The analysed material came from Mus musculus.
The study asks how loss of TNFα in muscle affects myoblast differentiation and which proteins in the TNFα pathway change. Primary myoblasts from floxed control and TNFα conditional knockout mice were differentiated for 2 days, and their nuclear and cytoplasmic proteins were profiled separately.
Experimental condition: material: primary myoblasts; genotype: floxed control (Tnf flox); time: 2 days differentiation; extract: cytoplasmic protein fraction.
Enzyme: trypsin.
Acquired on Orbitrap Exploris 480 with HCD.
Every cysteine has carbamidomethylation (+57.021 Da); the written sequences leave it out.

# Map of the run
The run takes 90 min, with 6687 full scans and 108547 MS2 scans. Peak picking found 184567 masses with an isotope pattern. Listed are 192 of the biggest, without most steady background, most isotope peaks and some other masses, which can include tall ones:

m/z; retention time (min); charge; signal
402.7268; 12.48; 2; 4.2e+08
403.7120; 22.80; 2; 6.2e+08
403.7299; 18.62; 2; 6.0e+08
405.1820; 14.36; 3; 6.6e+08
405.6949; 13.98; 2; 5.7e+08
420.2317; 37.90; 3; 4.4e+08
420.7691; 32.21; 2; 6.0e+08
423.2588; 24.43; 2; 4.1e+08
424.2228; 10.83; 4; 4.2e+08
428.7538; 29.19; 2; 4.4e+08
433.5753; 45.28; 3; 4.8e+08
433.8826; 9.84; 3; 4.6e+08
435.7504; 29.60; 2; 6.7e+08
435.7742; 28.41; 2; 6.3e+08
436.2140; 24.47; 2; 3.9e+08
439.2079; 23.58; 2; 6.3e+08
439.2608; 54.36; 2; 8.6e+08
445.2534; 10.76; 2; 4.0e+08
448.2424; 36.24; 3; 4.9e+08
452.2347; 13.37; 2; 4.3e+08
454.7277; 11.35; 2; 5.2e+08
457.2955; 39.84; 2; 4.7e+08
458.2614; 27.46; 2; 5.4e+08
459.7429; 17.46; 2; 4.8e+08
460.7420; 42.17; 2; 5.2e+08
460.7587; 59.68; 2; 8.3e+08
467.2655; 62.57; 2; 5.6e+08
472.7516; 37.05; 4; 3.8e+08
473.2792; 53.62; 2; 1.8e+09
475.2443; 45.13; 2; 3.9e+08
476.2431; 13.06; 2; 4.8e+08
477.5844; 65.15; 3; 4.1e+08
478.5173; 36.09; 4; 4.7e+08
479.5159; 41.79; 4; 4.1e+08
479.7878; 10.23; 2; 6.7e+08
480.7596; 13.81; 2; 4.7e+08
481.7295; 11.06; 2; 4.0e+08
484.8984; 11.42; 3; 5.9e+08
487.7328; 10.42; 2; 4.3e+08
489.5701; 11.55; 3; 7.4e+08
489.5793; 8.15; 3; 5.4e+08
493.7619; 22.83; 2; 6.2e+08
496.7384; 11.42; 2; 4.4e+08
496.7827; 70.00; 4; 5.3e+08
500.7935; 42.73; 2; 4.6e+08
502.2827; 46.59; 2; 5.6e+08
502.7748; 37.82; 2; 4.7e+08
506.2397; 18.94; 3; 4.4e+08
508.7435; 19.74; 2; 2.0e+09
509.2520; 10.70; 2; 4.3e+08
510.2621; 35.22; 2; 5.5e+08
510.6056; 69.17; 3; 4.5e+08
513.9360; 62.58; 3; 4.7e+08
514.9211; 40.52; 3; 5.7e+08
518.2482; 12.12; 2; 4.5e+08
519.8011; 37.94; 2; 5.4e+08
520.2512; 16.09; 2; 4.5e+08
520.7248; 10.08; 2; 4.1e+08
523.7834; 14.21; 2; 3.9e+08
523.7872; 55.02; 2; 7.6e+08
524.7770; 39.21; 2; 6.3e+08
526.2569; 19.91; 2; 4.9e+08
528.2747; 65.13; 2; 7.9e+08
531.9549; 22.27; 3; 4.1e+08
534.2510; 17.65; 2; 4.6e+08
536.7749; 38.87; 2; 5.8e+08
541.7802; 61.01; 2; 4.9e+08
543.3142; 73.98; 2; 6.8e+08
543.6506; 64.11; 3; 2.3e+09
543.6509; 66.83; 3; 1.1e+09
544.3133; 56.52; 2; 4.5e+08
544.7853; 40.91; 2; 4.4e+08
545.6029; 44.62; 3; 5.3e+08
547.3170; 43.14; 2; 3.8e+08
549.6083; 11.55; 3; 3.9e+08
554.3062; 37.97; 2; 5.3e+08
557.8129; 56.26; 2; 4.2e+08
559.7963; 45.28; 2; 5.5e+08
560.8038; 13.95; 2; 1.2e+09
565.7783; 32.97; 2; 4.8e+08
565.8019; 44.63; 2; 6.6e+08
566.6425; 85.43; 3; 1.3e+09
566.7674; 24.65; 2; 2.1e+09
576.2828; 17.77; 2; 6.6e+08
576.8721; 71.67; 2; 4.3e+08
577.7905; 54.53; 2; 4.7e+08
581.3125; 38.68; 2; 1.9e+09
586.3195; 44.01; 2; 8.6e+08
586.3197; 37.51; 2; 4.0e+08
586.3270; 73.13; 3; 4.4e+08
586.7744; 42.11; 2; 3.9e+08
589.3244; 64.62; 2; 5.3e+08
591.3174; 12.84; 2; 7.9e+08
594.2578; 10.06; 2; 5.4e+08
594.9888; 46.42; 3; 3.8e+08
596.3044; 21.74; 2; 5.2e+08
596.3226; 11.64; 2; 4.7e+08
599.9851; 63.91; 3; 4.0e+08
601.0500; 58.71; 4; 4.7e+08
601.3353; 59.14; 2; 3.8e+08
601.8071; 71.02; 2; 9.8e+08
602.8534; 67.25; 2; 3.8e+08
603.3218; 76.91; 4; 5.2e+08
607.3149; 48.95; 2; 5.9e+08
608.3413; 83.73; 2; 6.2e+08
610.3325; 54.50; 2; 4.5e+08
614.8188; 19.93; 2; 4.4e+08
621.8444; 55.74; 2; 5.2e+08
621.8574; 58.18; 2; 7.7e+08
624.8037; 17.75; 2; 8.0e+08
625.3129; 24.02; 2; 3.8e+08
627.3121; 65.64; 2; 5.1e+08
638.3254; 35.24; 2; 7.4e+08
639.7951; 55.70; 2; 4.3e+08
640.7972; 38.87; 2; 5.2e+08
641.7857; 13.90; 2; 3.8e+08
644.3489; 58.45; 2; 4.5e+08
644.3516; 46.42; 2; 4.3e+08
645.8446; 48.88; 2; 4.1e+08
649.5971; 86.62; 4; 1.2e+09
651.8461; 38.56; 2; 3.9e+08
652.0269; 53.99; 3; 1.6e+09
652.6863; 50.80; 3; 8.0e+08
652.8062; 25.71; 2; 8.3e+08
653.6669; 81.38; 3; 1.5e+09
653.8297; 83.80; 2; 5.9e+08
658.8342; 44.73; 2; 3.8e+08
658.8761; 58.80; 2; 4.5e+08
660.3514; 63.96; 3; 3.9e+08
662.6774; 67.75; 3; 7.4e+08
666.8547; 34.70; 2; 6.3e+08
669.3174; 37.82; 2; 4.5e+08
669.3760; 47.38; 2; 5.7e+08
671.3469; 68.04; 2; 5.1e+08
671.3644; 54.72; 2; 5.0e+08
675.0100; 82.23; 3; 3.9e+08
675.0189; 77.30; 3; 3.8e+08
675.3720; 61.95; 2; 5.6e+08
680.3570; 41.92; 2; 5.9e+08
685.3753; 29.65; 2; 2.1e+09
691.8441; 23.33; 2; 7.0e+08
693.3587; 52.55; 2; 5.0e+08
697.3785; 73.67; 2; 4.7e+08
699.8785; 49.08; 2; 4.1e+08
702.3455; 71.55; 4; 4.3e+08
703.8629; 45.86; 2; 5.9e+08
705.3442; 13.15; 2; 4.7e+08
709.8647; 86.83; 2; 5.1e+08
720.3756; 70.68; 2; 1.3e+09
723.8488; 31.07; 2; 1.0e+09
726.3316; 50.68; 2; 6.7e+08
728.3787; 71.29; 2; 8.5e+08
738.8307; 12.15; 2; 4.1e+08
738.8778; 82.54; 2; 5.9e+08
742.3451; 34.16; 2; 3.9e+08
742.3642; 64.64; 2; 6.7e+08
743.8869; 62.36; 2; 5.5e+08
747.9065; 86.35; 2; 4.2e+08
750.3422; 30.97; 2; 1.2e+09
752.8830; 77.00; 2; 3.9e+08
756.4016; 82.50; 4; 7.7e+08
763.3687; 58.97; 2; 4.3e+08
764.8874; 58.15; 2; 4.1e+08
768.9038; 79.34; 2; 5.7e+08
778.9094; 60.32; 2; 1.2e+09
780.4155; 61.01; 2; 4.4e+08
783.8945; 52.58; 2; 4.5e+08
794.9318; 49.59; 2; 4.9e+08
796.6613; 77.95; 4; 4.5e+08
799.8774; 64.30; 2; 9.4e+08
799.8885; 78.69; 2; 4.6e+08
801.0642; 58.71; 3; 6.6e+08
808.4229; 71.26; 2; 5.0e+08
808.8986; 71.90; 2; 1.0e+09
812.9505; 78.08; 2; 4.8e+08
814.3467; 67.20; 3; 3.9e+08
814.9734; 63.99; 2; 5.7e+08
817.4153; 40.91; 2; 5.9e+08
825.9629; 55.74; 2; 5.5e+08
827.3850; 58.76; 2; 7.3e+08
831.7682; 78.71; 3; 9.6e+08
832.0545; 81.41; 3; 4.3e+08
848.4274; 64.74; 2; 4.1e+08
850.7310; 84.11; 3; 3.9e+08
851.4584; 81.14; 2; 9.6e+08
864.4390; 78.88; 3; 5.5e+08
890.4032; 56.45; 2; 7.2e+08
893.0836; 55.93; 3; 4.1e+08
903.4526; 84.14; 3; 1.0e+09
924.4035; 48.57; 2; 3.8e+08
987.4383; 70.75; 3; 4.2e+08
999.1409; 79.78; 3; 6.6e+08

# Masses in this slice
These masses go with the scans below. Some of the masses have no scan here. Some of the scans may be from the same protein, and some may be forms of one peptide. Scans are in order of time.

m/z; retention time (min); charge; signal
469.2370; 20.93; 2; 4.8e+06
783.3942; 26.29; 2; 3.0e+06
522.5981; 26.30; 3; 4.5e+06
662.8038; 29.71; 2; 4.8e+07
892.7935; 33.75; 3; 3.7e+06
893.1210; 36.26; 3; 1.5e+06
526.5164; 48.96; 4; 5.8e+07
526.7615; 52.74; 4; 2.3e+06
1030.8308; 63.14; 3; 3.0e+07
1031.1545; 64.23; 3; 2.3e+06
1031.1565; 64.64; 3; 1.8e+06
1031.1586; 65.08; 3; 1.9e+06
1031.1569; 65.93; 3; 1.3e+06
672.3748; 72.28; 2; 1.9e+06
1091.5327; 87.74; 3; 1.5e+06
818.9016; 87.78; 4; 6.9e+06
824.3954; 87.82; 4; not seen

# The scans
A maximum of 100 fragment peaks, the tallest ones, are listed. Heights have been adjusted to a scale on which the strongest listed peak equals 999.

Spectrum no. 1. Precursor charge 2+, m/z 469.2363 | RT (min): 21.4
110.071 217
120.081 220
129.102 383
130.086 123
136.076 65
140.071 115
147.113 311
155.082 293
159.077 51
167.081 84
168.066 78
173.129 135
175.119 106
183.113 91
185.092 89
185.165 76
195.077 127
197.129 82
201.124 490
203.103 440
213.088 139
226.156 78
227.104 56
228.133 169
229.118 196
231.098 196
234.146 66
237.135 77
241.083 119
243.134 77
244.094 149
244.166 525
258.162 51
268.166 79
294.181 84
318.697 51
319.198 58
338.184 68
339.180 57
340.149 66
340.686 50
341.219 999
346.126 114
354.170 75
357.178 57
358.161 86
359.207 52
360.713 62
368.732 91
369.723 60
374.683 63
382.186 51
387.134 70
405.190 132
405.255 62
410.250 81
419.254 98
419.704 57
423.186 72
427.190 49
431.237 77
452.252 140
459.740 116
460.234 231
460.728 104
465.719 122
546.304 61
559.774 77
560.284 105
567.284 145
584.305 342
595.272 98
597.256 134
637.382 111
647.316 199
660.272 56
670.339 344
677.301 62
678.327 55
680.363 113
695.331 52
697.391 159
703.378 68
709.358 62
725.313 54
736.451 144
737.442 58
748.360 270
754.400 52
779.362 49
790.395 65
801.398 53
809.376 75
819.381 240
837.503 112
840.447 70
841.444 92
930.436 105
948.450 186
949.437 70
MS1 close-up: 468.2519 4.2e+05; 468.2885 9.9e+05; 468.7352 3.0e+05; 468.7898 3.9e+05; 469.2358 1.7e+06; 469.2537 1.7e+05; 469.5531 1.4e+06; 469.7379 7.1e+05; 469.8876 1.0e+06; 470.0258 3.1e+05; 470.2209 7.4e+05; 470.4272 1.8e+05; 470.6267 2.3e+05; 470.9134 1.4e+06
ID: (pyro)-QELNEPPK
Estimated confidence: 0.98
Ions assigned: 129.102: y_1-H2O+; 130.086: y_1-NH3+; 147.113: y_1+; 213.088: a_2+; 226.156: y_2-H2O+; 241.083: b_2+; 244.166: y_2+; 340.686: y_6-NH3++; 341.219: y_3+; 354.170: b_3+; 357.178: internal ELN; 452.252: y_4-H2O+; 460.234: precursor-H2O++; 460.728: precursor-NH3++; 567.284: y_5-NH3+; 584.305: y_5+; 597.256: b_5+; 680.363: y_6-NH3+; 697.391: y_6+
Likely interfering peptide: TEDLEATSEHFK/3 at m/z 469.55, with 231.098: b_2+; 294.181: y_2+; 346.126: b_3+; 560.284: y_4+; 647.316: y_5+; 748.360: y_6+; 948.450: y_8+

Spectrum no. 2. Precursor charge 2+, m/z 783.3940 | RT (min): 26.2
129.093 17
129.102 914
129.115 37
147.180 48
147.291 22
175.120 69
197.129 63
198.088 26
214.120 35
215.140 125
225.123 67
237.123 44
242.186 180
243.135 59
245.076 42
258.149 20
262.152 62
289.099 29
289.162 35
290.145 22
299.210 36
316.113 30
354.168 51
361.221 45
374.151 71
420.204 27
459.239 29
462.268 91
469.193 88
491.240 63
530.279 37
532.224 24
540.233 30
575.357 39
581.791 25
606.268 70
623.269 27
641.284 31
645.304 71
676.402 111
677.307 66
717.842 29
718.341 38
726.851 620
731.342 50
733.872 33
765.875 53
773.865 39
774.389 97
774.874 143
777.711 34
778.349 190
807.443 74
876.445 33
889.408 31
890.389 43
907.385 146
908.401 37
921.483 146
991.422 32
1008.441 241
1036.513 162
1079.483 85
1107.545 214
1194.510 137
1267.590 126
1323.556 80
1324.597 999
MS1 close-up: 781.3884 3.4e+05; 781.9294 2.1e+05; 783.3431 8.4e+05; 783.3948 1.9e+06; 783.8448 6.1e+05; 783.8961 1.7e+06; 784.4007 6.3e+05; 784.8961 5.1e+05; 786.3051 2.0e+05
ID: IKGCADNMTLTVSR
Estimated confidence: 0.99
Ions assigned: 129.115: imm. R; 175.120: y_1+; 197.129: internal TL-H2O; 215.140: internal TL; 242.186: b_2+; 262.152: y_2+; 289.099: internal GCA; 299.210: b_3+; 361.221: y_3+; 459.239: b_4+; 462.268: y_4+; 530.279: b_5+; 575.357: y_5+; 645.304: b_6+; 676.402: y_6+; 717.842: y_13-H2O++; 718.341: y_13-NH3++; 726.851: y_13++; 774.389: precursor-H2O++; 774.874: precursor-NH3++; 807.443: y_7+; 890.389: b_8+; 921.483: y_8+; 1036.513: y_9+; 1107.545: y_10+; 1267.590: y_11+; 1324.597: y_12+
Likely interfering peptide: ELEDATETADAMNR/2 at m/z 783.34, with 243.135: b_2+; 289.162: y_2+; 420.204: y_3+; 491.240: y_4+; 606.268: y_5+; 677.307: y_6+; 778.349: y_7+; 1008.441: y_9+; 1079.483: y_10+; 1194.510: y_11+; 1323.556: y_12+

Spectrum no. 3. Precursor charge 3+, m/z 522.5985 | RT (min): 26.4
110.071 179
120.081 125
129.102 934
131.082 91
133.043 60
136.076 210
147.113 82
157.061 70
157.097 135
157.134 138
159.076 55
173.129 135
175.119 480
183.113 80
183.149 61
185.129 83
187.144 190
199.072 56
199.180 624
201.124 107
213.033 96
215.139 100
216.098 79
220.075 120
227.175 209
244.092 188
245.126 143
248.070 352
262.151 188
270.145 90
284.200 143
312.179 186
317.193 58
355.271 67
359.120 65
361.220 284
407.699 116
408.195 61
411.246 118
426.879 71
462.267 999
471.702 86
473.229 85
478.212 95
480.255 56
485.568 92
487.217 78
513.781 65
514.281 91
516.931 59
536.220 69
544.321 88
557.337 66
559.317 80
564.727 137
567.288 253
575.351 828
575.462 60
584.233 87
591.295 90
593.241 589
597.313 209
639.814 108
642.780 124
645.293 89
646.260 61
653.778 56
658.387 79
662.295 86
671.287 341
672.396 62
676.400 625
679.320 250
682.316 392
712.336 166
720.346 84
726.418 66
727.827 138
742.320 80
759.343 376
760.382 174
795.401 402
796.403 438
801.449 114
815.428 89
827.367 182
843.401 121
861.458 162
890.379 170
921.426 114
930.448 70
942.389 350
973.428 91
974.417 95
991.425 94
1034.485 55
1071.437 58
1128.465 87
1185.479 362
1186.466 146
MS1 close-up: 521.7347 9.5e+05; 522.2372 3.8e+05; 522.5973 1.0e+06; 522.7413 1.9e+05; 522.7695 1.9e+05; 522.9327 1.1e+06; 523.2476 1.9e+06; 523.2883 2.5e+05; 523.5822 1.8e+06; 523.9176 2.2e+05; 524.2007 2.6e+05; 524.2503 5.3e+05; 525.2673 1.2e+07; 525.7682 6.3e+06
Same neutral mass as scan 2, at another charge and at about the same time. Recurring here: that scan's b_6+, b_8+, y_1+, y_2+, y_3+, y_4+, y_5+ and y_6+.
ID: IKGCADNMTLTVSR
Estimated confidence: 0.99
Ions assigned: 133.043: imm. C(cam); 175.119: y_1+; 245.126: y_2-NH3+; 262.151: y_2+; 361.220: y_3+; 462.267: y_4+; 487.217: b_9-H2O++; 557.337: y_5-H2O+; 575.351: y_5+; 645.293: b_6+; 658.387: y_6-H2O+; 676.400: y_6+; 742.320: b_7-NH3+; 759.343: b_7+; 890.379: b_8+; 973.428: b_9-H2O+; 974.417: b_9-NH3+; 991.425: b_9+
Likely interfering peptide: ILGVGGEDDDGEVHR/3 at m/z 523.25, with 227.175: b_2+; 312.179: y_2+; 411.246: y_3+; 597.313: y_5+; 712.336: y_6+; 827.367: y_7+; 942.389: y_8+; 1071.437: y_9+; 1185.479: y_11+

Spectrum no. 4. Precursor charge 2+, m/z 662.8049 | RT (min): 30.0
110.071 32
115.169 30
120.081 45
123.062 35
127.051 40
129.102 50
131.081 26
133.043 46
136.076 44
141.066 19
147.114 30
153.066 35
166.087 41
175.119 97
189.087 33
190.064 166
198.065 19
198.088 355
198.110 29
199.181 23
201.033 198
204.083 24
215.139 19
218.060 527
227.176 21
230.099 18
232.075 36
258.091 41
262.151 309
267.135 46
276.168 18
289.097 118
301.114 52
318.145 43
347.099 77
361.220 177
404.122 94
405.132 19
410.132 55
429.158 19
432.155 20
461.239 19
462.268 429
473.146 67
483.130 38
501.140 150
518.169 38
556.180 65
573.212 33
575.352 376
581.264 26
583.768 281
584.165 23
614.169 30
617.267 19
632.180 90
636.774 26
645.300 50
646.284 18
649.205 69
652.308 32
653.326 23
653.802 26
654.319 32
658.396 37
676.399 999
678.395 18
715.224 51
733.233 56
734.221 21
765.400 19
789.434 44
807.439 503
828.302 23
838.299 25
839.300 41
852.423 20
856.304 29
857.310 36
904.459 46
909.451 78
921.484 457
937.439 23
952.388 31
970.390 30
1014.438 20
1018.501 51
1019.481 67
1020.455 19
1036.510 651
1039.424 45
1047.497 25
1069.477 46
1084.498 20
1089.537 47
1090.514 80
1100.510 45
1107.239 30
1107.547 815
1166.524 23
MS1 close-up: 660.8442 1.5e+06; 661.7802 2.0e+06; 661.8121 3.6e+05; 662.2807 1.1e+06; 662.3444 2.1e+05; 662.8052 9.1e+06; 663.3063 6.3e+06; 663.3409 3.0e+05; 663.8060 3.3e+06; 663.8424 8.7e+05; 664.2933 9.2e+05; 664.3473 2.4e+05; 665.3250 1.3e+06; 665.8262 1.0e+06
Relative to scan 2, this peptide measures about 241.18 Da lighter. The peaks in common include that scan's y_3+, y_4+, y_5+, y_6+, y_7+, y_8+, y_9+ and y_10+. Shifted by that mass: that scan's b_4+ to 218.060 (b_2+ here), b_5+ to 289.097 (b_3+ here), b_6+ to 404.122 (b_4+ here), b_8+ to 649.205 (b_6+ here).
ID: GCADNMTLTVSR
Estimated confidence: 0.99
Ions assigned: 133.043: imm. C(cam); 175.119: y_1+; 190.064: a_2+; 215.139: internal TL; 218.060: b_2+; 232.075: internal CA; 262.151: y_2+; 289.097: b_3+; 301.114: internal ADN; 361.220: y_3+; 404.122: b_4+; 432.155: internal ADNM; 462.268: y_4+; 501.140: b_5-NH3+; 518.169: b_5+; 575.352: y_5+; 632.180: b_6-NH3+; 649.205: b_6+; 653.802: precursor-H2O++; 676.399: y_6+; 733.233: b_7-NH3+; 789.434: y_7-H2O+; 807.439: y_7+; 904.459: y_8-NH3+; 921.484: y_8+; 1018.501: y_9-H2O+; 1019.481: y_9-NH3+; 1036.510: y_9+; 1089.537: y_10-H2O+; 1090.514: y_10-NH3+; 1107.547: y_10+

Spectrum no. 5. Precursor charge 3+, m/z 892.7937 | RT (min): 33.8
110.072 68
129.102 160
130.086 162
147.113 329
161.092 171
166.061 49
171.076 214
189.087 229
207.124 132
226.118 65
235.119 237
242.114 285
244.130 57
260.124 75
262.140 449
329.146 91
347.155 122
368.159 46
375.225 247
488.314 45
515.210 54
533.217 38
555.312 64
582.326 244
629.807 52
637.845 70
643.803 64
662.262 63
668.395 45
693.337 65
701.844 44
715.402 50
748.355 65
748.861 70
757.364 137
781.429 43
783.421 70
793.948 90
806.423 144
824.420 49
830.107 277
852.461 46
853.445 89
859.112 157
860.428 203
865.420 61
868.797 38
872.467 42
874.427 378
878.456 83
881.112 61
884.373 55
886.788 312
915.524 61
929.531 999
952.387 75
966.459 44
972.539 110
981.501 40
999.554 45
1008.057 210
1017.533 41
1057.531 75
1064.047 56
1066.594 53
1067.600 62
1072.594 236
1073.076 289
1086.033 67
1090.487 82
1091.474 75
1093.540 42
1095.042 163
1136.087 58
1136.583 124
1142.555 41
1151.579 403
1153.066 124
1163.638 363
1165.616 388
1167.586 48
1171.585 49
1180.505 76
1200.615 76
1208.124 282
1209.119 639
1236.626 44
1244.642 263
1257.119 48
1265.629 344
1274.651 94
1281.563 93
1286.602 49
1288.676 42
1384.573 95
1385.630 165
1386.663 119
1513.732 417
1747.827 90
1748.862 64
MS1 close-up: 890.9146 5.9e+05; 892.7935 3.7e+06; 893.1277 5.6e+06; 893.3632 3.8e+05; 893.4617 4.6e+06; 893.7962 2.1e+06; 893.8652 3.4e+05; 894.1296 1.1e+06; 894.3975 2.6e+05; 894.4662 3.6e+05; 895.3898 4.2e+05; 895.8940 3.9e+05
ID: TSASGEEANSRPVVQPHPSGSLIIDK
Estimated confidence: 0.99
Ions assigned: 110.072: imm. H; 129.102: y_1-H2O+; 130.086: y_1-NH3+; 147.113: y_1+; 161.092: a_2+; 171.076: b_2-H2O+; 189.087: b_2+; 207.124: internal PH-CO; 226.118: internal QP; 235.119: internal PH; 242.114: b_3-H2O+; 244.130: y_2-H2O+; 260.124: b_3+; 262.140: y_2+; 329.146: b_4-H2O+; 347.155: b_4+; 375.225: y_3+; 488.314: y_4+; 515.210: b_6-H2O+; 533.217: b_6+; 555.312: internal PSGSLI; 582.326: y_11++; 637.845: y_12-NH3++; 643.803: b_13++; 662.262: b_7+; 693.337: b_14++; 748.355: b_15-H2O++; 748.861: b_15-NH3++; 757.364: b_15++; 793.948: y_15++; 806.423: y_23+++; 859.112: y_25+++; 865.420: b_17-H2O++; 874.427: b_17++; 886.788: precursor-H2O+++; 915.524: y_17++; 929.531: y_9+; 966.459: b_19++; 972.539: y_18++; 999.554: y_19-NH3++; 1008.057: y_19++; 1064.047: y_20-NH3++; 1066.594: y_10+; 1067.600: y_10+ iso1; 1072.594: y_20++; 1086.033: b_22-H2O++; 1090.487: b_11+; 1095.042: b_22++; 1142.555: b_23-H2O++; 1151.579: b_23++; 1163.638: y_11+; 1165.616: y_22++; 1200.615: y_23-NH3++; 1208.124: b_24++; 1209.119: y_23++; 1244.642: y_24++; 1257.119: b_25-NH3++; 1265.629: b_25++; 1286.602: b_13+; 1513.732: b_15+; 1747.827: b_17+

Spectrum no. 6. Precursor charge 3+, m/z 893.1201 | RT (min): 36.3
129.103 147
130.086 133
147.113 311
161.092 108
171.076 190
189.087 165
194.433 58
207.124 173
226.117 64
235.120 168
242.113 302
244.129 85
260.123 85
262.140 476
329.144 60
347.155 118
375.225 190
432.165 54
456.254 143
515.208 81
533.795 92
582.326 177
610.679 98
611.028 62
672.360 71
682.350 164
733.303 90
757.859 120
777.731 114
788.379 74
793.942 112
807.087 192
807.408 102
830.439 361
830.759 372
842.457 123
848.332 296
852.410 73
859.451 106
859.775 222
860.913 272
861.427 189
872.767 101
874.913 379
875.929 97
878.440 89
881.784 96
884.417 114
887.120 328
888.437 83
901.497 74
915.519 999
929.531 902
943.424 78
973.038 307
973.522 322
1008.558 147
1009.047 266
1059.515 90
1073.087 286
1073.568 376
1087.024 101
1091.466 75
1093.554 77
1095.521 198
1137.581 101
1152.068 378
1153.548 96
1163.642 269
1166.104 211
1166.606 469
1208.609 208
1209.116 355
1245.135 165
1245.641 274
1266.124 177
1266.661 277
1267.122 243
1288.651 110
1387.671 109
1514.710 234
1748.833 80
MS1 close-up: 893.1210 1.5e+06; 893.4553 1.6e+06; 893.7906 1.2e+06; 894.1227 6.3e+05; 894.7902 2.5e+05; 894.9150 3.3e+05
Compared with scan 5, the neutral mass is about 0.98 Da heavier. Recurring here: that scan's y_1+, y_2+, y_3+, y_9+, y_11+, y_11++, y_15++ and y_17++. Moved by the same mass, divided by the ion's charge: that scan's b_11+ to 1091.466, b_15+ to 1514.710, b_15++ to 757.859, b_17+ to 1748.833, b_17++ to 874.913.
ID: TSASGEEAN(deam)SRPVVQPHPSGSLIIDK
Estimated confidence: 0.99
Ions assigned: 129.103: y_1-H2O+; 130.086: y_1-NH3+; 147.113: y_1+; 161.092: a_2+; 171.076: b_2-H2O+; 189.087: b_2+; 207.124: internal PH-CO; 226.117: internal QP; 235.120: internal PH; 242.113: b_3-H2O+; 244.129: y_2-H2O+; 260.123: b_3+; 262.140: y_2+; 329.144: b_4-H2O+; 347.155: b_4+; 375.225: y_3+; 515.208: b_6-H2O+; 533.795: y_10++; 582.326: y_11++; 733.303: b_8+; 757.859: b_15++; 793.942: y_15++; 848.332: b_9+; 874.913: b_17++; 887.120: precursor-H2O+++; 915.519: y_17++; 929.531: y_9+; 973.038: y_18++; 1008.558: y_19++; 1087.024: b_22-NH3++; 1091.466: b_11+; 1095.521: b_22++; 1137.581: y_21++; 1152.068: b_23++; 1163.642: y_11+; 1166.104: y_22++; 1166.606: y_22++ iso1; 1208.609: b_24++; 1209.116: b_24++ iso1; 1245.135: y_24++; 1245.641: y_24++ iso1; 1266.124: b_25++; 1288.651: y_25++; 1514.710: b_15+; 1748.833: b_17+

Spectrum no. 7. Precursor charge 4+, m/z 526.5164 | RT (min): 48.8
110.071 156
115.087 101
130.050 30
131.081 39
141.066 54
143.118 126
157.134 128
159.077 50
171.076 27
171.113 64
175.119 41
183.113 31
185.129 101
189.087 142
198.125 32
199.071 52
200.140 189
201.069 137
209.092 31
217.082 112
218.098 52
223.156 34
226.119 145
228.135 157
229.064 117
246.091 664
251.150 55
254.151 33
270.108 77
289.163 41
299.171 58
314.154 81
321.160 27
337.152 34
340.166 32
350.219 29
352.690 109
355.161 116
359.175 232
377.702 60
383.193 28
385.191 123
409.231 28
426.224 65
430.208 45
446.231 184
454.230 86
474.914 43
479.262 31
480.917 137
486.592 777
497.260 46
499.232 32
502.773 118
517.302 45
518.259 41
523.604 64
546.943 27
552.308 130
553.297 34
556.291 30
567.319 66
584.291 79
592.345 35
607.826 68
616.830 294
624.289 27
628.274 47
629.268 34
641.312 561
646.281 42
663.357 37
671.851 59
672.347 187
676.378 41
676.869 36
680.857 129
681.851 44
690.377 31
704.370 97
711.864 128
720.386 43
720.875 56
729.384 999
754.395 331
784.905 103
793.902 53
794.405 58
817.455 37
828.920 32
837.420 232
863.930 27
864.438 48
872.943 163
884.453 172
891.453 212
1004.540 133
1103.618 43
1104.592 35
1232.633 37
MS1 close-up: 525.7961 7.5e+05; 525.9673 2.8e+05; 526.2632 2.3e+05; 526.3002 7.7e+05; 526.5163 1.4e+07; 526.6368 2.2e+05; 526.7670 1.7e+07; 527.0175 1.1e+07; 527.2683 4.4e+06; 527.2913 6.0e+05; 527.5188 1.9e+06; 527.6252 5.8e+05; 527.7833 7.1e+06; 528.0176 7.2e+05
ID: MNLASEPQEVLHIGSAHNR
Estimated confidence: 0.99
Ions assigned: 110.071: imm. H; 131.081: internal AS-CO; 141.066: internal AS-H2O; 143.118: internal IG-CO; 157.134: internal LA-CO; 159.077: internal AS; 171.113: internal IG; 175.119: y_1+; 185.129: internal LA; 189.087: internal SE-CO; 198.125: internal PQ-CO; 199.071: internal SE-H2O; 200.140: internal NL-CO; 217.082: internal SE; 218.098: a_2+; 223.156: internal LH-CO; 226.119: internal PQ; 228.135: internal NL; 229.064: b_2-NH3+; 246.091: b_2+; 251.150: internal LH; 289.163: y_2+; 299.171: internal NLA; 321.160: y_6++; 337.152: internal EPQ-H2O; 350.219: internal VLH; 355.161: internal EPQ; 359.175: b_3+; 377.702: y_7++; 426.224: y_3+; 430.208: b_4+; 446.231: y_8++; 454.230: internal PQEV; 479.262: internal EVLH; 486.592: y_13+++; 497.260: y_4+; 499.232: b_5-H2O+; 502.773: y_9++; 552.308: y_10++; 567.319: internal PQEVL; 584.291: y_5+; 607.826: y_11-H2O++; 616.830: y_11++; 624.289: y_6-NH3+; 628.274: b_6-H2O+; 641.312: y_6+; 646.281: b_6+; 671.851: y_12-H2O++; 672.347: y_12-NH3++; 680.857: y_12++; 704.370: internal PQEVLH; 720.386: y_13-H2O++; 720.875: y_13-NH3++; 729.384: y_13++; 754.395: y_7+; 784.905: y_14-H2O++; 793.902: y_14++; 794.405: y_14++ iso1; 837.420: y_15++; 863.930: y_16-H2O++; 864.438: y_16-H2O++ iso1; 872.943: y_16++; 891.453: y_8+; 1004.540: y_9+; 1103.618: y_10+

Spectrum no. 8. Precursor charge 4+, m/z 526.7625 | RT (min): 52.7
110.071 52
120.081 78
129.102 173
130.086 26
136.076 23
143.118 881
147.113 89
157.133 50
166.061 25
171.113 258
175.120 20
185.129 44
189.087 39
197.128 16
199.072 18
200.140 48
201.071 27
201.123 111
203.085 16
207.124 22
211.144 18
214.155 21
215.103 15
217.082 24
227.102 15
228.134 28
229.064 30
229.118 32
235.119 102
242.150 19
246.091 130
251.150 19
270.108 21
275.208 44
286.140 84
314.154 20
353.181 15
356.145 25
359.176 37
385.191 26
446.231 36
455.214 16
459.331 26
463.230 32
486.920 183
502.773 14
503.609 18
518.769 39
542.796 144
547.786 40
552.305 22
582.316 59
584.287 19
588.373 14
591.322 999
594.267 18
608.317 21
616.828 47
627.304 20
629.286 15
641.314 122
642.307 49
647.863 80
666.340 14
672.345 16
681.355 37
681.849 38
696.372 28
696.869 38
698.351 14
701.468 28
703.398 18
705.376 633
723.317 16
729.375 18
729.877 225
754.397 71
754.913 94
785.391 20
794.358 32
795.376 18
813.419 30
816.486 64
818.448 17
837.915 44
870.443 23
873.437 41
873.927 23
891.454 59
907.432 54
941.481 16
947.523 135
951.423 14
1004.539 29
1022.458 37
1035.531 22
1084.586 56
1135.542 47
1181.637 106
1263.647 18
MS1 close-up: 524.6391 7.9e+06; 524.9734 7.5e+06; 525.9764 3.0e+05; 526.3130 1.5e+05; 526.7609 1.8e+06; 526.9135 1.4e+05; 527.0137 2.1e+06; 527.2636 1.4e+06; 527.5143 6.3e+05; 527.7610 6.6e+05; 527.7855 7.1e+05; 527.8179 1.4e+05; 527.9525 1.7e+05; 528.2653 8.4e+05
Against scan 7, this peptide measures about 0.98 Da heavier. Shared peaks include that scan's y_6+, y_7+, y_8+, y_8++, y_9+, y_9++, y_10++ and y_11++. Shifted by that mass, divided by the ion's charge: that scan's y_12++ to 681.355, y_13++ to 729.877, y_13+++ to 486.920, y_15++ to 837.915, y_16++ to 873.437.
ID: MNLASEPQ(deam)EVLHIGSAHNR
Estimated confidence: 0.98
Ions assigned: 110.071: imm. H; 175.120: y_1+; 229.064: b_2-NH3+; 246.091: b_2+; 359.176: b_3+; 446.231: y_8++; 486.920: y_13+++; 502.773: y_9++; 552.305: y_10++; 584.287: y_5+; 608.317: y_11-NH3++; 616.828: y_11++; 641.314: y_6+; 672.345: y_12-H2O++; 681.355: y_12++; 729.877: y_13++; 754.397: y_7+; 785.391: y_14-H2O++; 837.915: y_15++; 873.437: y_16++; 891.454: y_8+; 1004.539: y_9+

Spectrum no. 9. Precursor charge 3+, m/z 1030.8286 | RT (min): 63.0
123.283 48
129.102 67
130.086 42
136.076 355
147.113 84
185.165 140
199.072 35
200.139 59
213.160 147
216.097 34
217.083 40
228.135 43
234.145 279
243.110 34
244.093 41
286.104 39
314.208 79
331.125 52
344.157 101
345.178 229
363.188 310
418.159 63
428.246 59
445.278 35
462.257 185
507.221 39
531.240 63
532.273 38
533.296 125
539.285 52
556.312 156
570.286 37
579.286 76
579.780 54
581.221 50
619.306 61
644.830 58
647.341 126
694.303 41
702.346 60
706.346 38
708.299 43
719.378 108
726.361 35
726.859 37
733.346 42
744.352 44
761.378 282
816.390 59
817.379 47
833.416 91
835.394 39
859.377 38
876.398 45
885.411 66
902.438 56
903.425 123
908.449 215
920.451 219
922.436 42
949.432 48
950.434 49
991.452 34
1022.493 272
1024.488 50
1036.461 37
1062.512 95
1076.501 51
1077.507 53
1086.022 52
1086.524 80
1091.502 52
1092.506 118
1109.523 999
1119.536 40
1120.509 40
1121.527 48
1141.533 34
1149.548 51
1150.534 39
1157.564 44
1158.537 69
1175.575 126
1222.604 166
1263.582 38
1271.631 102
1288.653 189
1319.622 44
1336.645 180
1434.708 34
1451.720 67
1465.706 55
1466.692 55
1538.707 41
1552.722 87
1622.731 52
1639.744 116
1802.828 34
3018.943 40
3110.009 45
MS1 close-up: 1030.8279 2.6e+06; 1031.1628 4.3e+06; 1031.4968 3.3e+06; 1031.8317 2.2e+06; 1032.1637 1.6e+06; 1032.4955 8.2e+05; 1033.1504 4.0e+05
ID: VITNQYNSPTGLYSSENISNFNNAVESK
Estimated confidence: 0.99
Ions assigned: 129.102: y_1-H2O+; 130.086: y_1-NH3+; 136.076: imm. Y; 147.113: y_1+; 185.165: a_2+; 199.072: internal SE-H2O; 200.139: internal NI-CO; 213.160: b_2+; 216.097: internal TN; 217.083: internal SE; 228.135: internal NI; 234.145: y_2+; 243.110: internal NQ; 244.093: internal EN; 314.208: b_3+; 331.125: internal SEN; 344.157: internal TNQ; 345.178: y_3-H2O+; 363.188: y_3+; 418.159: internal SSEN; 428.246: b_4+; 462.257: y_4+; 507.221: internal TNQY; 533.296: y_5+; 539.285: b_5-NH3+; 556.312: b_5+; 619.306: internal PTGLYS; 647.341: y_6+; 702.346: b_6-NH3+; 719.378: b_6+; 733.346: y_13++; 744.352: y_7-NH3+; 761.378: y_7+; 816.390: b_7-NH3+; 833.416: b_7+; 902.438: b_8-H2O+; 903.425: b_8-NH3+; 908.449: y_8+; 920.451: b_8+; 1022.493: y_9+; 1077.507: y_20-NH3++; 1086.022: y_20++; 1086.524: y_20++ iso1; 1091.502: y_10-H2O+; 1092.506: y_10-NH3+; 1109.523: y_10+; 1120.509: y_21-H2O++; 1157.564: b_11-H2O+; 1158.537: b_11-NH3+; 1175.575: b_11+; 1222.604: y_11+; 1271.631: b_12-NH3+; 1288.653: b_12+; 1319.622: y_12-NH3+; 1336.645: y_12+; 1434.708: b_13-NH3+; 1451.720: b_13+; 1465.706: y_13+; 1552.722: y_14+; 1622.731: y_15-NH3+; 1639.744: y_15+; 1802.828: y_16+

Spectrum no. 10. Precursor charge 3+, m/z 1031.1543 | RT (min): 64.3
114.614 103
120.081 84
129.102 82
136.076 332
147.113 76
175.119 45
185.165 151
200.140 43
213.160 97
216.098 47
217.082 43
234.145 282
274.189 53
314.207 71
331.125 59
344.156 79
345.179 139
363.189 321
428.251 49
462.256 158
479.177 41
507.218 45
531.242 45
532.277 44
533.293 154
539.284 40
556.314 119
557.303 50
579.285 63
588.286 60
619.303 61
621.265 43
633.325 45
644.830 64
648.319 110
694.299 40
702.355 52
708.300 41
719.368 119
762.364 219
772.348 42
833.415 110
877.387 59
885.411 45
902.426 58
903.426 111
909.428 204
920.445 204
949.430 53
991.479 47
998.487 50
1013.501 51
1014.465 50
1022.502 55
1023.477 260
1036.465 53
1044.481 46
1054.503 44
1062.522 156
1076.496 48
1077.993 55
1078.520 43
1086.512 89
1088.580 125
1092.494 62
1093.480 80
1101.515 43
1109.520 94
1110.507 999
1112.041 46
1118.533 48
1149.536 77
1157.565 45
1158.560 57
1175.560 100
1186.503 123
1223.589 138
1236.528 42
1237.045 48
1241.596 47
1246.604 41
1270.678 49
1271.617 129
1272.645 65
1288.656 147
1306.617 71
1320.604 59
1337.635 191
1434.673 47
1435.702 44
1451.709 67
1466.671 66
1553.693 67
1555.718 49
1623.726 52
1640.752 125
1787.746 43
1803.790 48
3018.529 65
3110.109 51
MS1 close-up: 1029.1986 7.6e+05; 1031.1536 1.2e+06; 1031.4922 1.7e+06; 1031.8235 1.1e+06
Compared with scan 9, this peptide measures about 0.98 Da heavier. Shared peaks include that scan's b_11+, b_12+, b_13+, y_1+, y_2+, y_3+, y_4+ and y_5+. Shifted by that mass: that scan's y_6+ to 648.319, y_7+ to 762.364, y_8+ to 909.428, y_9+ to 1023.477, y_10+ to 1110.507.
ID: VITNQYNSPTGLYSSENISNFNN(deam)AVESK
Estimated confidence: 0.95
Ions assigned: 120.081: imm. F; 129.102: y_1-H2O+; 136.076: imm. Y; 147.113: y_1+; 185.165: a_2+; 213.160: b_2+; 216.098: internal TN; 217.082: internal SE; 234.145: y_2+; 314.207: b_3+; 331.125: internal SEN; 344.156: internal TNQ; 345.179: y_3-H2O+; 363.189: y_3+; 428.251: b_4+; 462.256: y_4+; 507.218: internal TNQY; 532.277: internal PTGLY; 533.293: y_5+; 539.284: b_5-NH3+; 556.314: b_5+; 648.319: y_6+; 702.355: b_6-NH3+; 719.368: b_6+; 762.364: y_7+; 833.415: b_7+; 902.426: b_8-H2O+; 903.426: b_8-NH3+; 909.428: y_8+; 920.445: b_8+; 1023.477: y_9+; 1077.993: y_20-NH3++; 1086.512: y_20++; 1092.494: y_10-H2O+; 1093.480: y_10-NH3+; 1101.515: b_10-NH3+; 1110.507: y_10+; 1118.533: b_10+; 1157.565: b_11-H2O+; 1158.560: b_11-NH3+; 1175.560: b_11+; 1223.589: y_11+; 1271.617: b_12-NH3+; 1288.656: b_12+; 1320.604: y_12-NH3+; 1337.635: y_12+; 1434.673: b_13-NH3+; 1451.709: b_13+; 1466.671: y_13+; 1553.693: y_14+; 1623.726: y_15-NH3+; 1640.752: y_15+; 1803.790: y_16+

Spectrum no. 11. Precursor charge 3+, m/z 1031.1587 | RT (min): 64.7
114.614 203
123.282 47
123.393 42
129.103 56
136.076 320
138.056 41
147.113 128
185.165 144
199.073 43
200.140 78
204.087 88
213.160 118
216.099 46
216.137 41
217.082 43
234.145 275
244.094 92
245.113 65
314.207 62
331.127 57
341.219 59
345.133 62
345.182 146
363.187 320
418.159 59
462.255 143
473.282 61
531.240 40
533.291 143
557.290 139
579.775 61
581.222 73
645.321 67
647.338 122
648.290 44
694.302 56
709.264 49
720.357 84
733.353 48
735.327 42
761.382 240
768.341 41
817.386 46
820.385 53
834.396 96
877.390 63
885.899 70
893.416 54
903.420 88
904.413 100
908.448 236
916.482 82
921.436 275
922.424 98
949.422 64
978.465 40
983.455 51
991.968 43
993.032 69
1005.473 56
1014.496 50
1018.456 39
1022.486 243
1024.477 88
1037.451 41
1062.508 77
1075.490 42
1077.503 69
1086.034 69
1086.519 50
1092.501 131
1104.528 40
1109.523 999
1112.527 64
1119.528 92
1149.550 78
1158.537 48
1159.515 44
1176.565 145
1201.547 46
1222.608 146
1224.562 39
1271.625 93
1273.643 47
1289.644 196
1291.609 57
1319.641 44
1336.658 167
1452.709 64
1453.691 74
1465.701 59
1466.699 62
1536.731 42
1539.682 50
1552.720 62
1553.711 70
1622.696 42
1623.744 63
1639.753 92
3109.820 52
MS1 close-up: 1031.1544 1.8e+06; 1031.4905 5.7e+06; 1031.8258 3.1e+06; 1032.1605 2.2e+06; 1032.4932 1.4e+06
Same precursor as scan 10 and at about the same time. A modification may sit on another residue here, which would move the fragments between the two sites. Recurring here: scan 10's b_2+, b_3+, y_1+, y_2+, y_3+, y_4+ and y_5+.
ID: VITN(deam)QYNSPTGLYSSENISNFNNAVESK
Estimated confidence: 0.90
Competing matches: VITNQ(deam)YNSPTGLYSSENISNFNNAVESK, probability 0.05
The site of the modification is ambiguous.
Ions assigned for the leading candidate: 129.103: y_1-H2O+; 136.076: imm. Y; 147.113: y_1+; 185.165: a_2+; 199.073: internal TN(deam)-H2O; 213.160: b_2+; 216.099: internal N(deam)Q-CO; 216.137: y_2-H2O+; 217.082: internal TN(deam); 234.145: y_2+; 244.094: internal N(deam)Q; 314.207: b_3+; 331.127: internal SEN; 345.182: y_3-H2O+; 363.187: y_3+; 418.159: internal SSEN; 462.255: y_4+; 533.291: y_5+; 557.290: b_5+; 647.338: y_6+; 720.357: b_6+; 733.353: y_13++; 761.382: y_7+; 768.341: y_14-NH3++; 817.386: b_7-NH3+; 820.385: y_15++; 834.396: b_7+; 893.416: y_16-NH3++; 903.420: b_8-H2O+; 904.413: b_8-NH3+; 908.448: y_8+; 921.436: b_8+; 978.465: y_18-NH3++; 1005.473: y_9-NH3+; 1022.486: y_9+; 1077.503: y_20-NH3++; 1086.034: y_20++; 1092.501: y_10-NH3+; 1109.523: y_10+; 1119.528: b_10+; 1158.537: b_11-H2O+; 1159.515: b_11-NH3+; 1176.565: b_11+; 1222.608: y_11+; 1271.625: b_12-H2O+; 1289.644: b_12+; 1319.641: y_12-NH3+; 1336.658: y_12+; 1452.709: b_13+; 1465.701: y_13+; 1466.699: y_13+ iso1; 1552.720: y_14+; 1553.711: y_14+ iso1; 1639.753: y_15+

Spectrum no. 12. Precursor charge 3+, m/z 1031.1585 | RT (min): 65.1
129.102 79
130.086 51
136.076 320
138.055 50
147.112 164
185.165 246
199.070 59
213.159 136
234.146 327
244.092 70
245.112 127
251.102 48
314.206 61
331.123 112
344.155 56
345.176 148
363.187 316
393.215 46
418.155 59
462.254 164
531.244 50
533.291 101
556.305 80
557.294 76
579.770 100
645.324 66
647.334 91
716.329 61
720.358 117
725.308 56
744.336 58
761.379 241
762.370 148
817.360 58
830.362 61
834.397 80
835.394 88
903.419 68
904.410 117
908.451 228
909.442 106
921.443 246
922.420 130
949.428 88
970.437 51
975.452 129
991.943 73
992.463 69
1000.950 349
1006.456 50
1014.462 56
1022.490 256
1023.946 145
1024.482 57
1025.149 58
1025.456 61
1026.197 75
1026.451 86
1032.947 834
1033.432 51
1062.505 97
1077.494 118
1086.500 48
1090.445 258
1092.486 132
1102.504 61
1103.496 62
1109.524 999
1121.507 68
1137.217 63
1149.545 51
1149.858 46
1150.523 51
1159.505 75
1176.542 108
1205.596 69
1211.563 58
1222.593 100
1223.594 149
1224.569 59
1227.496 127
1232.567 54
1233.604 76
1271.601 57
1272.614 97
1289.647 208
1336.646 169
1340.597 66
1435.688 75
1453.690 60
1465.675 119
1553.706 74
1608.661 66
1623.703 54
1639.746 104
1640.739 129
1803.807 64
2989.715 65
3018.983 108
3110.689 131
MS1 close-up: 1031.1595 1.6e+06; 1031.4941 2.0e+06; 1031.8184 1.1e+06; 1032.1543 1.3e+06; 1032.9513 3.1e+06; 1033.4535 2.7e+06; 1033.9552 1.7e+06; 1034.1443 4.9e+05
Same precursor as scan 11 and at about the same time. Recurring here: that scan's y_7+, y_8+, y_9+, y_10+, y_11+, y_12+, y_13+ and y_15+.
ID: VITN(deam)QYNSPTGLYSSENISNFNNAVESK
Estimated confidence: 0.90
Competing matches: VITNQ(deam)YNSPTGLYSSENISNFNNAVESK, probability 0.05
The site of the modification is ambiguous.
Ions assigned for the leading candidate: 129.102: y_1-H2O+; 130.086: y_1-NH3+; 136.076: imm. Y; 147.112: y_1+; 185.165: a_2+; 213.159: b_2+; 234.146: y_2+; 244.092: internal N(deam)Q; 251.102: internal YS; 314.206: b_3+; 331.123: internal SEN; 345.176: y_3-H2O+; 363.187: y_3+; 418.155: internal SSEN; 462.254: y_4+; 533.291: y_5+; 557.294: b_5+; 647.334: y_6+; 720.358: b_6+; 761.379: y_7+; 817.360: b_7-NH3+; 834.397: b_7+; 903.419: b_8-H2O+; 904.410: b_8-NH3+; 908.451: y_8+; 921.443: b_8+; 1022.490: y_9+; 1025.149: precursor-H2O+++; 1077.494: y_20-NH3++; 1092.486: y_10-NH3+; 1102.504: b_10-NH3+; 1109.524: y_10+; 1159.505: b_11-NH3+; 1176.542: b_11+; 1205.596: y_11-NH3+; 1222.593: y_11+; 1223.594: y_11+ iso1; 1271.601: b_12-H2O+; 1272.614: b_12-NH3+; 1289.647: b_12+; 1336.646: y_12+; 1435.688: b_13-NH3+; 1465.675: y_13+; 1639.746: y_15+; 1640.739: y_15+ iso1

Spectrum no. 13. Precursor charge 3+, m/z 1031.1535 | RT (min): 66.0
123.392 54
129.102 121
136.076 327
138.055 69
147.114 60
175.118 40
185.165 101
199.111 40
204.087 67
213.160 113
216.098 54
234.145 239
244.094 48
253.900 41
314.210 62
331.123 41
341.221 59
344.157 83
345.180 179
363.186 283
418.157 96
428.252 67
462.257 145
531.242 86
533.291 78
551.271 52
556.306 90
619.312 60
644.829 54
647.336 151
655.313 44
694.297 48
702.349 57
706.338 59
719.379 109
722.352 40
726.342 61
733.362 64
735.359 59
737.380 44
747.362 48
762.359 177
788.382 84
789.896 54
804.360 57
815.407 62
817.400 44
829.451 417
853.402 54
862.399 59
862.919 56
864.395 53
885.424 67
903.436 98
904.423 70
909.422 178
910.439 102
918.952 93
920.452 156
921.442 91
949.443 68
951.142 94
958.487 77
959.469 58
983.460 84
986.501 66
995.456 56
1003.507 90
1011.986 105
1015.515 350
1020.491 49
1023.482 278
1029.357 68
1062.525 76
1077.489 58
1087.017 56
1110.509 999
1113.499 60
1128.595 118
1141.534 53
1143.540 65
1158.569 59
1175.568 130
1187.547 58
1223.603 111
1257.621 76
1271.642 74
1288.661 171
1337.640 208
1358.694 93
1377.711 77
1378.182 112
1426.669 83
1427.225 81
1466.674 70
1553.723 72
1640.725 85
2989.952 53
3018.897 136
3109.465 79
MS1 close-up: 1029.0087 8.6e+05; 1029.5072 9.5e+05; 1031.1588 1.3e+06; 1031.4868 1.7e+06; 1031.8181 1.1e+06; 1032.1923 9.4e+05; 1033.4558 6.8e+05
Same precursor as scan 10, but 2 min later. A modification may sit on another residue here, which would move the fragments between the two sites. The peaks in common include scan 10's y_8+, y_9+, y_10+, y_11+, y_12+, y_13+, y_14+ and y_15+.
ID: VITNQYNSPTGLYSSENISNFN(deam)NAVESK
Estimated confidence: 0.98
Ions assigned: 129.102: y_1-H2O+; 136.076: imm. Y; 147.114: y_1+; 185.165: a_2+; 213.160: b_2+; 216.098: internal TN; 234.145: y_2+; 244.094: internal EN; 314.210: b_3+; 331.123: internal SEN; 344.157: internal TNQ; 345.180: y_3-H2O+; 363.186: y_3+; 418.157: internal SSEN; 428.252: b_4+; 462.257: y_4+; 533.291: y_5+; 556.306: b_5+; 619.312: internal PTGLYS; 647.336: y_6+; 702.349: b_6-NH3+; 719.379: b_6+; 762.359: y_7+; 815.407: b_7-H2O+; 903.436: b_8-NH3+; 909.422: y_8+; 920.452: b_8+; 1023.482: y_9+; 1077.489: y_20-H2O++; 1110.509: y_10+; 1175.568: b_11+; 1223.603: y_11+; 1271.642: b_12-NH3+; 1288.661: b_12+; 1337.640: y_12+; 1466.674: y_13+; 1553.723: y_14+; 1640.725: y_15+

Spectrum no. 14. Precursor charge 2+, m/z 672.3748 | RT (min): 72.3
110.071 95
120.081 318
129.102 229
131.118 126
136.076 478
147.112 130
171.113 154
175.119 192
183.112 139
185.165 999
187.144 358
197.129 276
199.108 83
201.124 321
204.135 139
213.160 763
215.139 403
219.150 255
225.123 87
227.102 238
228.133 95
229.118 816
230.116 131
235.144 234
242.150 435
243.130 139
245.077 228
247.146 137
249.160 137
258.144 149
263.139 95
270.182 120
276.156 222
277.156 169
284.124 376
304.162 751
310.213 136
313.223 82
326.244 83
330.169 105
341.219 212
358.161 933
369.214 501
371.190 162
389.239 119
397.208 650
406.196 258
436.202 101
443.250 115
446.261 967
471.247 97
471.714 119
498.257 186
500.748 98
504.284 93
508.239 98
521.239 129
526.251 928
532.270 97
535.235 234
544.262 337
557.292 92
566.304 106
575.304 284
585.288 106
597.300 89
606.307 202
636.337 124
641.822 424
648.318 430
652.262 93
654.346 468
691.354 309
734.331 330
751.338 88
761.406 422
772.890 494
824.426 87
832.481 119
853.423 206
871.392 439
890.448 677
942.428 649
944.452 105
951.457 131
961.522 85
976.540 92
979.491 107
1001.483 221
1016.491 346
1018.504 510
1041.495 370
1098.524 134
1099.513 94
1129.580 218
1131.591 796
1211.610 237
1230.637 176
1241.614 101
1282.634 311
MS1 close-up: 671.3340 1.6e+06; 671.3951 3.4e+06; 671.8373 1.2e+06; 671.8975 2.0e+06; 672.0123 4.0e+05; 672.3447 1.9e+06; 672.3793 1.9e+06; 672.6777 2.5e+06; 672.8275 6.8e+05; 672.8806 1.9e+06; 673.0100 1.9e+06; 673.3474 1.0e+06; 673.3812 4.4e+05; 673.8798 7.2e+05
ID: LVLQEILESDGK
Estimated confidence: 0.99
Ions assigned: 129.102: y_1-H2O+; 147.112: y_1+; 185.165: a_2+; 204.135: y_2+; 213.160: b_2+; 326.244: b_3+; 341.219: internal VLQ; 371.190: internal LQE; 406.196: y_4+; 443.250: internal ILES; 500.748: y_9-H2O++; 535.235: y_5+; 557.292: y_10-H2O++; 566.304: y_10++; 648.318: y_6+; 761.406: y_7+; 890.448: y_8+; 1001.483: y_9-NH3+; 1018.504: y_9+; 1131.591: y_10+

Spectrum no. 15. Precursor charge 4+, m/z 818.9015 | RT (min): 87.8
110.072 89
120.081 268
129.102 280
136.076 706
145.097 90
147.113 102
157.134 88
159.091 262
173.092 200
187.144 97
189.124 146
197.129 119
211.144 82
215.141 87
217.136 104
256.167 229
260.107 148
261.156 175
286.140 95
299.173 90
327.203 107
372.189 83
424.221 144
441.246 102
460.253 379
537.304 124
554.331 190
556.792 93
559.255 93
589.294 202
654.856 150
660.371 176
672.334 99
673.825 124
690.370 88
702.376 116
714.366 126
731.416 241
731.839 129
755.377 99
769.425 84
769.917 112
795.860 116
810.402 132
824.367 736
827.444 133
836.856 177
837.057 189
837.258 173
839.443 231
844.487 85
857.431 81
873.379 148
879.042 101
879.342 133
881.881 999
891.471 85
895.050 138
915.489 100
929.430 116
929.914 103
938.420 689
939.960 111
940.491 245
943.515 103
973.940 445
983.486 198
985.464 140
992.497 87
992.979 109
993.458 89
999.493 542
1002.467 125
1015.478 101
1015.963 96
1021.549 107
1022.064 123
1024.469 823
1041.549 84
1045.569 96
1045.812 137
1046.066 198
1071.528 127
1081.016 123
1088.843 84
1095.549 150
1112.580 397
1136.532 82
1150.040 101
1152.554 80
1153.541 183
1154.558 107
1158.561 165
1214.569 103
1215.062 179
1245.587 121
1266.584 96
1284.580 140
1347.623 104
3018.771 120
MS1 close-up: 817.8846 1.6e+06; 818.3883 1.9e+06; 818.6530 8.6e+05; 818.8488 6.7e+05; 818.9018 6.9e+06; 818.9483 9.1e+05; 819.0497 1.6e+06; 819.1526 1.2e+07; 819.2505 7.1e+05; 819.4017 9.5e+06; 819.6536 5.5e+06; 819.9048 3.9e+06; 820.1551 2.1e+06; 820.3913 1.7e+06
ID: AAIANLCIGDLITAIDGEDTSSMTHLEAQNK
Estimated confidence: 0.99
Ions assigned: 110.072: imm. H; 129.102: y_1-H2O+; 145.097: internal TA-CO; 147.113: y_1+; 173.092: internal TA; 187.144: internal IT-CO; 197.129: internal IT-H2O; 215.141: internal IT; 256.167: b_3+; 261.156: y_2+; 286.140: internal IGD; 299.173: internal IAN; 327.203: b_4+; 372.189: y_3-NH3+; 424.221: b_5-NH3+; 441.246: b_5+; 460.253: y_4+; 537.304: b_6-NH3+; 554.331: b_6+; 589.294: y_5+; 673.825: y_12++; 702.376: y_6+; 714.366: b_7+; 795.860: y_14++; 824.367: y_15++; 827.444: b_8+; 839.443: y_7+; 873.379: y_16-NH3++; 881.881: y_16++; 929.430: y_17-H2O++; 929.914: y_17-NH3++; 938.420: y_17++; 940.491: y_8+; 973.940: y_18++; 999.493: b_10+; 1015.963: y_19-NH3++; 1024.469: y_19++; 1071.528: y_9+; 1081.016: y_20++; 1095.549: b_11-NH3+; 1112.580: b_11+; 1158.561: y_10+; 1214.569: y_23-H2O++; 1215.062: y_23-NH3++; 1245.587: y_11+

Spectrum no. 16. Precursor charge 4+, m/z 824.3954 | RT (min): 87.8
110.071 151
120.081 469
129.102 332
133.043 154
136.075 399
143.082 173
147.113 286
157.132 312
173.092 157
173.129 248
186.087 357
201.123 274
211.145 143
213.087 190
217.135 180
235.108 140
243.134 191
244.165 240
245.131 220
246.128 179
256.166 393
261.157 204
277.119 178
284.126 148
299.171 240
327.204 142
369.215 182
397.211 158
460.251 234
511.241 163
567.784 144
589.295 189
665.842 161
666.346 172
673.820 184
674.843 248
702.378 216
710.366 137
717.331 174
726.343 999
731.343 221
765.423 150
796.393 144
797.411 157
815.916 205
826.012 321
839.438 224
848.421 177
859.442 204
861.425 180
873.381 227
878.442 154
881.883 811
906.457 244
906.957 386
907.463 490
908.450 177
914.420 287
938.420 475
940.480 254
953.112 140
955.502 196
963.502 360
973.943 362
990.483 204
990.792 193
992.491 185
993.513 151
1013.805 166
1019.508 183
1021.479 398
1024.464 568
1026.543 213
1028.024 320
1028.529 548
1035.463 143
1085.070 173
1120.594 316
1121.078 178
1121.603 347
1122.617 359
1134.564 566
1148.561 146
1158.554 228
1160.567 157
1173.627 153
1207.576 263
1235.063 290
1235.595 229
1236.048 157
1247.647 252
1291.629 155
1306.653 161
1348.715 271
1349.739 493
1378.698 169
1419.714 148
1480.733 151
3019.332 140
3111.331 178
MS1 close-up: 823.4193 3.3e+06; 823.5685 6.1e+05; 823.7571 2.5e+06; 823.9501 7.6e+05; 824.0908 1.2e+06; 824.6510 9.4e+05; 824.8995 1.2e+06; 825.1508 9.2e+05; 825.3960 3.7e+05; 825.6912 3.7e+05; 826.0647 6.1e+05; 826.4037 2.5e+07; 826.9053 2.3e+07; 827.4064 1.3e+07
Compared with scan 15, the neutral mass is about 21.98 Da heavier. Shared peaks include that scan's y_7+, y_8+, y_10+, y_12++, y_16++, y_17++, y_18++ and y_19++. Shifted by that mass: scan 15's b_10+ to 1021.479, b_11+ to 1134.564.
ID: AAIANLCIGDLITAIDGEDTSSMTHLEAQNK, carrying a sodium ion in place of a proton (+21.982 Da) at an undetermined site
Estimated confidence: 0.90
Ions assigned: 110.071: imm. H; 129.102: y_1-H2O+; 133.043: imm. C(cam); 143.082: b_2+; 147.113: y_1+; 256.166: b_3+; 261.157: y_2+; 299.171: internal IAN; 327.204: b_4+; 460.251: y_4+; 589.295: y_5+; 673.820: y_12++; 702.378: y_6+; 731.343: y_13++; 839.438: y_7+; 873.381: y_16-NH3++; 881.883: y_16++; 914.420: y_25+++; 938.420: y_17++; 940.480: y_8+; 973.943: y_18++; 1013.805: y_28+++; 1021.479: b_10+; 1024.464: y_19++; 1134.564: b_11+; 1158.554: y_10+; 1247.647: b_12+; 1419.714: b_14+

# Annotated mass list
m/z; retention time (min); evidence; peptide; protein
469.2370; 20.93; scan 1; (pyro)-QELNEPPK; Pdlim1
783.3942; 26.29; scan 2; IKGCADNMTLTVSR; Pdlim1
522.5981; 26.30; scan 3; IKGCADNMTLTVSR; Pdlim1
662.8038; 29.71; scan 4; GCADNMTLTVSR; Pdlim1
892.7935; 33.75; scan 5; TSASGEEANSRPVVQPHPSGSLIIDK; Pdlim1
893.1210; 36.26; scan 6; TSASGEEAN(deam)SRPVVQPHPSGSLIIDK; Pdlim1
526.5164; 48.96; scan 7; MNLASEPQEVLHIGSAHNR; Pdlim1
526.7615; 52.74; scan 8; MNLASEPQ(deam)EVLHIGSAHNR; Pdlim1
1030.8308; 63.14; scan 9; VITNQYNSPTGLYSSENISNFNNAVESK; Pdlim1
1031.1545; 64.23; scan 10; VITNQYNSPTGLYSSENISNFNN(deam)AVESK; Pdlim1
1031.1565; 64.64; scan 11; VITN(deam)QYNSPTGLYSSENISNFNNAVESK (site uncertain); Pdlim1
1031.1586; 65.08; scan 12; VITN(deam)QYNSPTGLYSSENISNFNNAVESK (site uncertain); Pdlim1
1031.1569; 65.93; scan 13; VITNQYNSPTGLYSSENISNFN(deam)NAVESK; Pdlim1
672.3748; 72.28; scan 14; LVLQEILESDGK; Pdlim1
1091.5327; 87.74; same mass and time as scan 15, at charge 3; AAIANLCIGDLITAIDGEDTSSMTHLEAQNK; Pdlim1
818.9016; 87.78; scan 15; AAIANLCIGDLITAIDGEDTSSMTHLEAQNK; Pdlim1
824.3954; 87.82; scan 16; AAIANLCIGDLITAIDGEDTSSMTHLEAQNK and a sodium ion in place of a proton (+21.982 Da), position not fixed by the fragments; Pdlim1

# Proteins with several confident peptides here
- Scans 1, 2, 3, 4, 5, 6, 7, 8, 9, 10, 11, 12, 13, 14, 15 and 16: 8 peptides of PDZ and LIM domain protein 1 (Pdlim1, O70400). These scans cover residues 39-83, 104-122, 137-190, 202-209 and 215-226 of its 327 residues.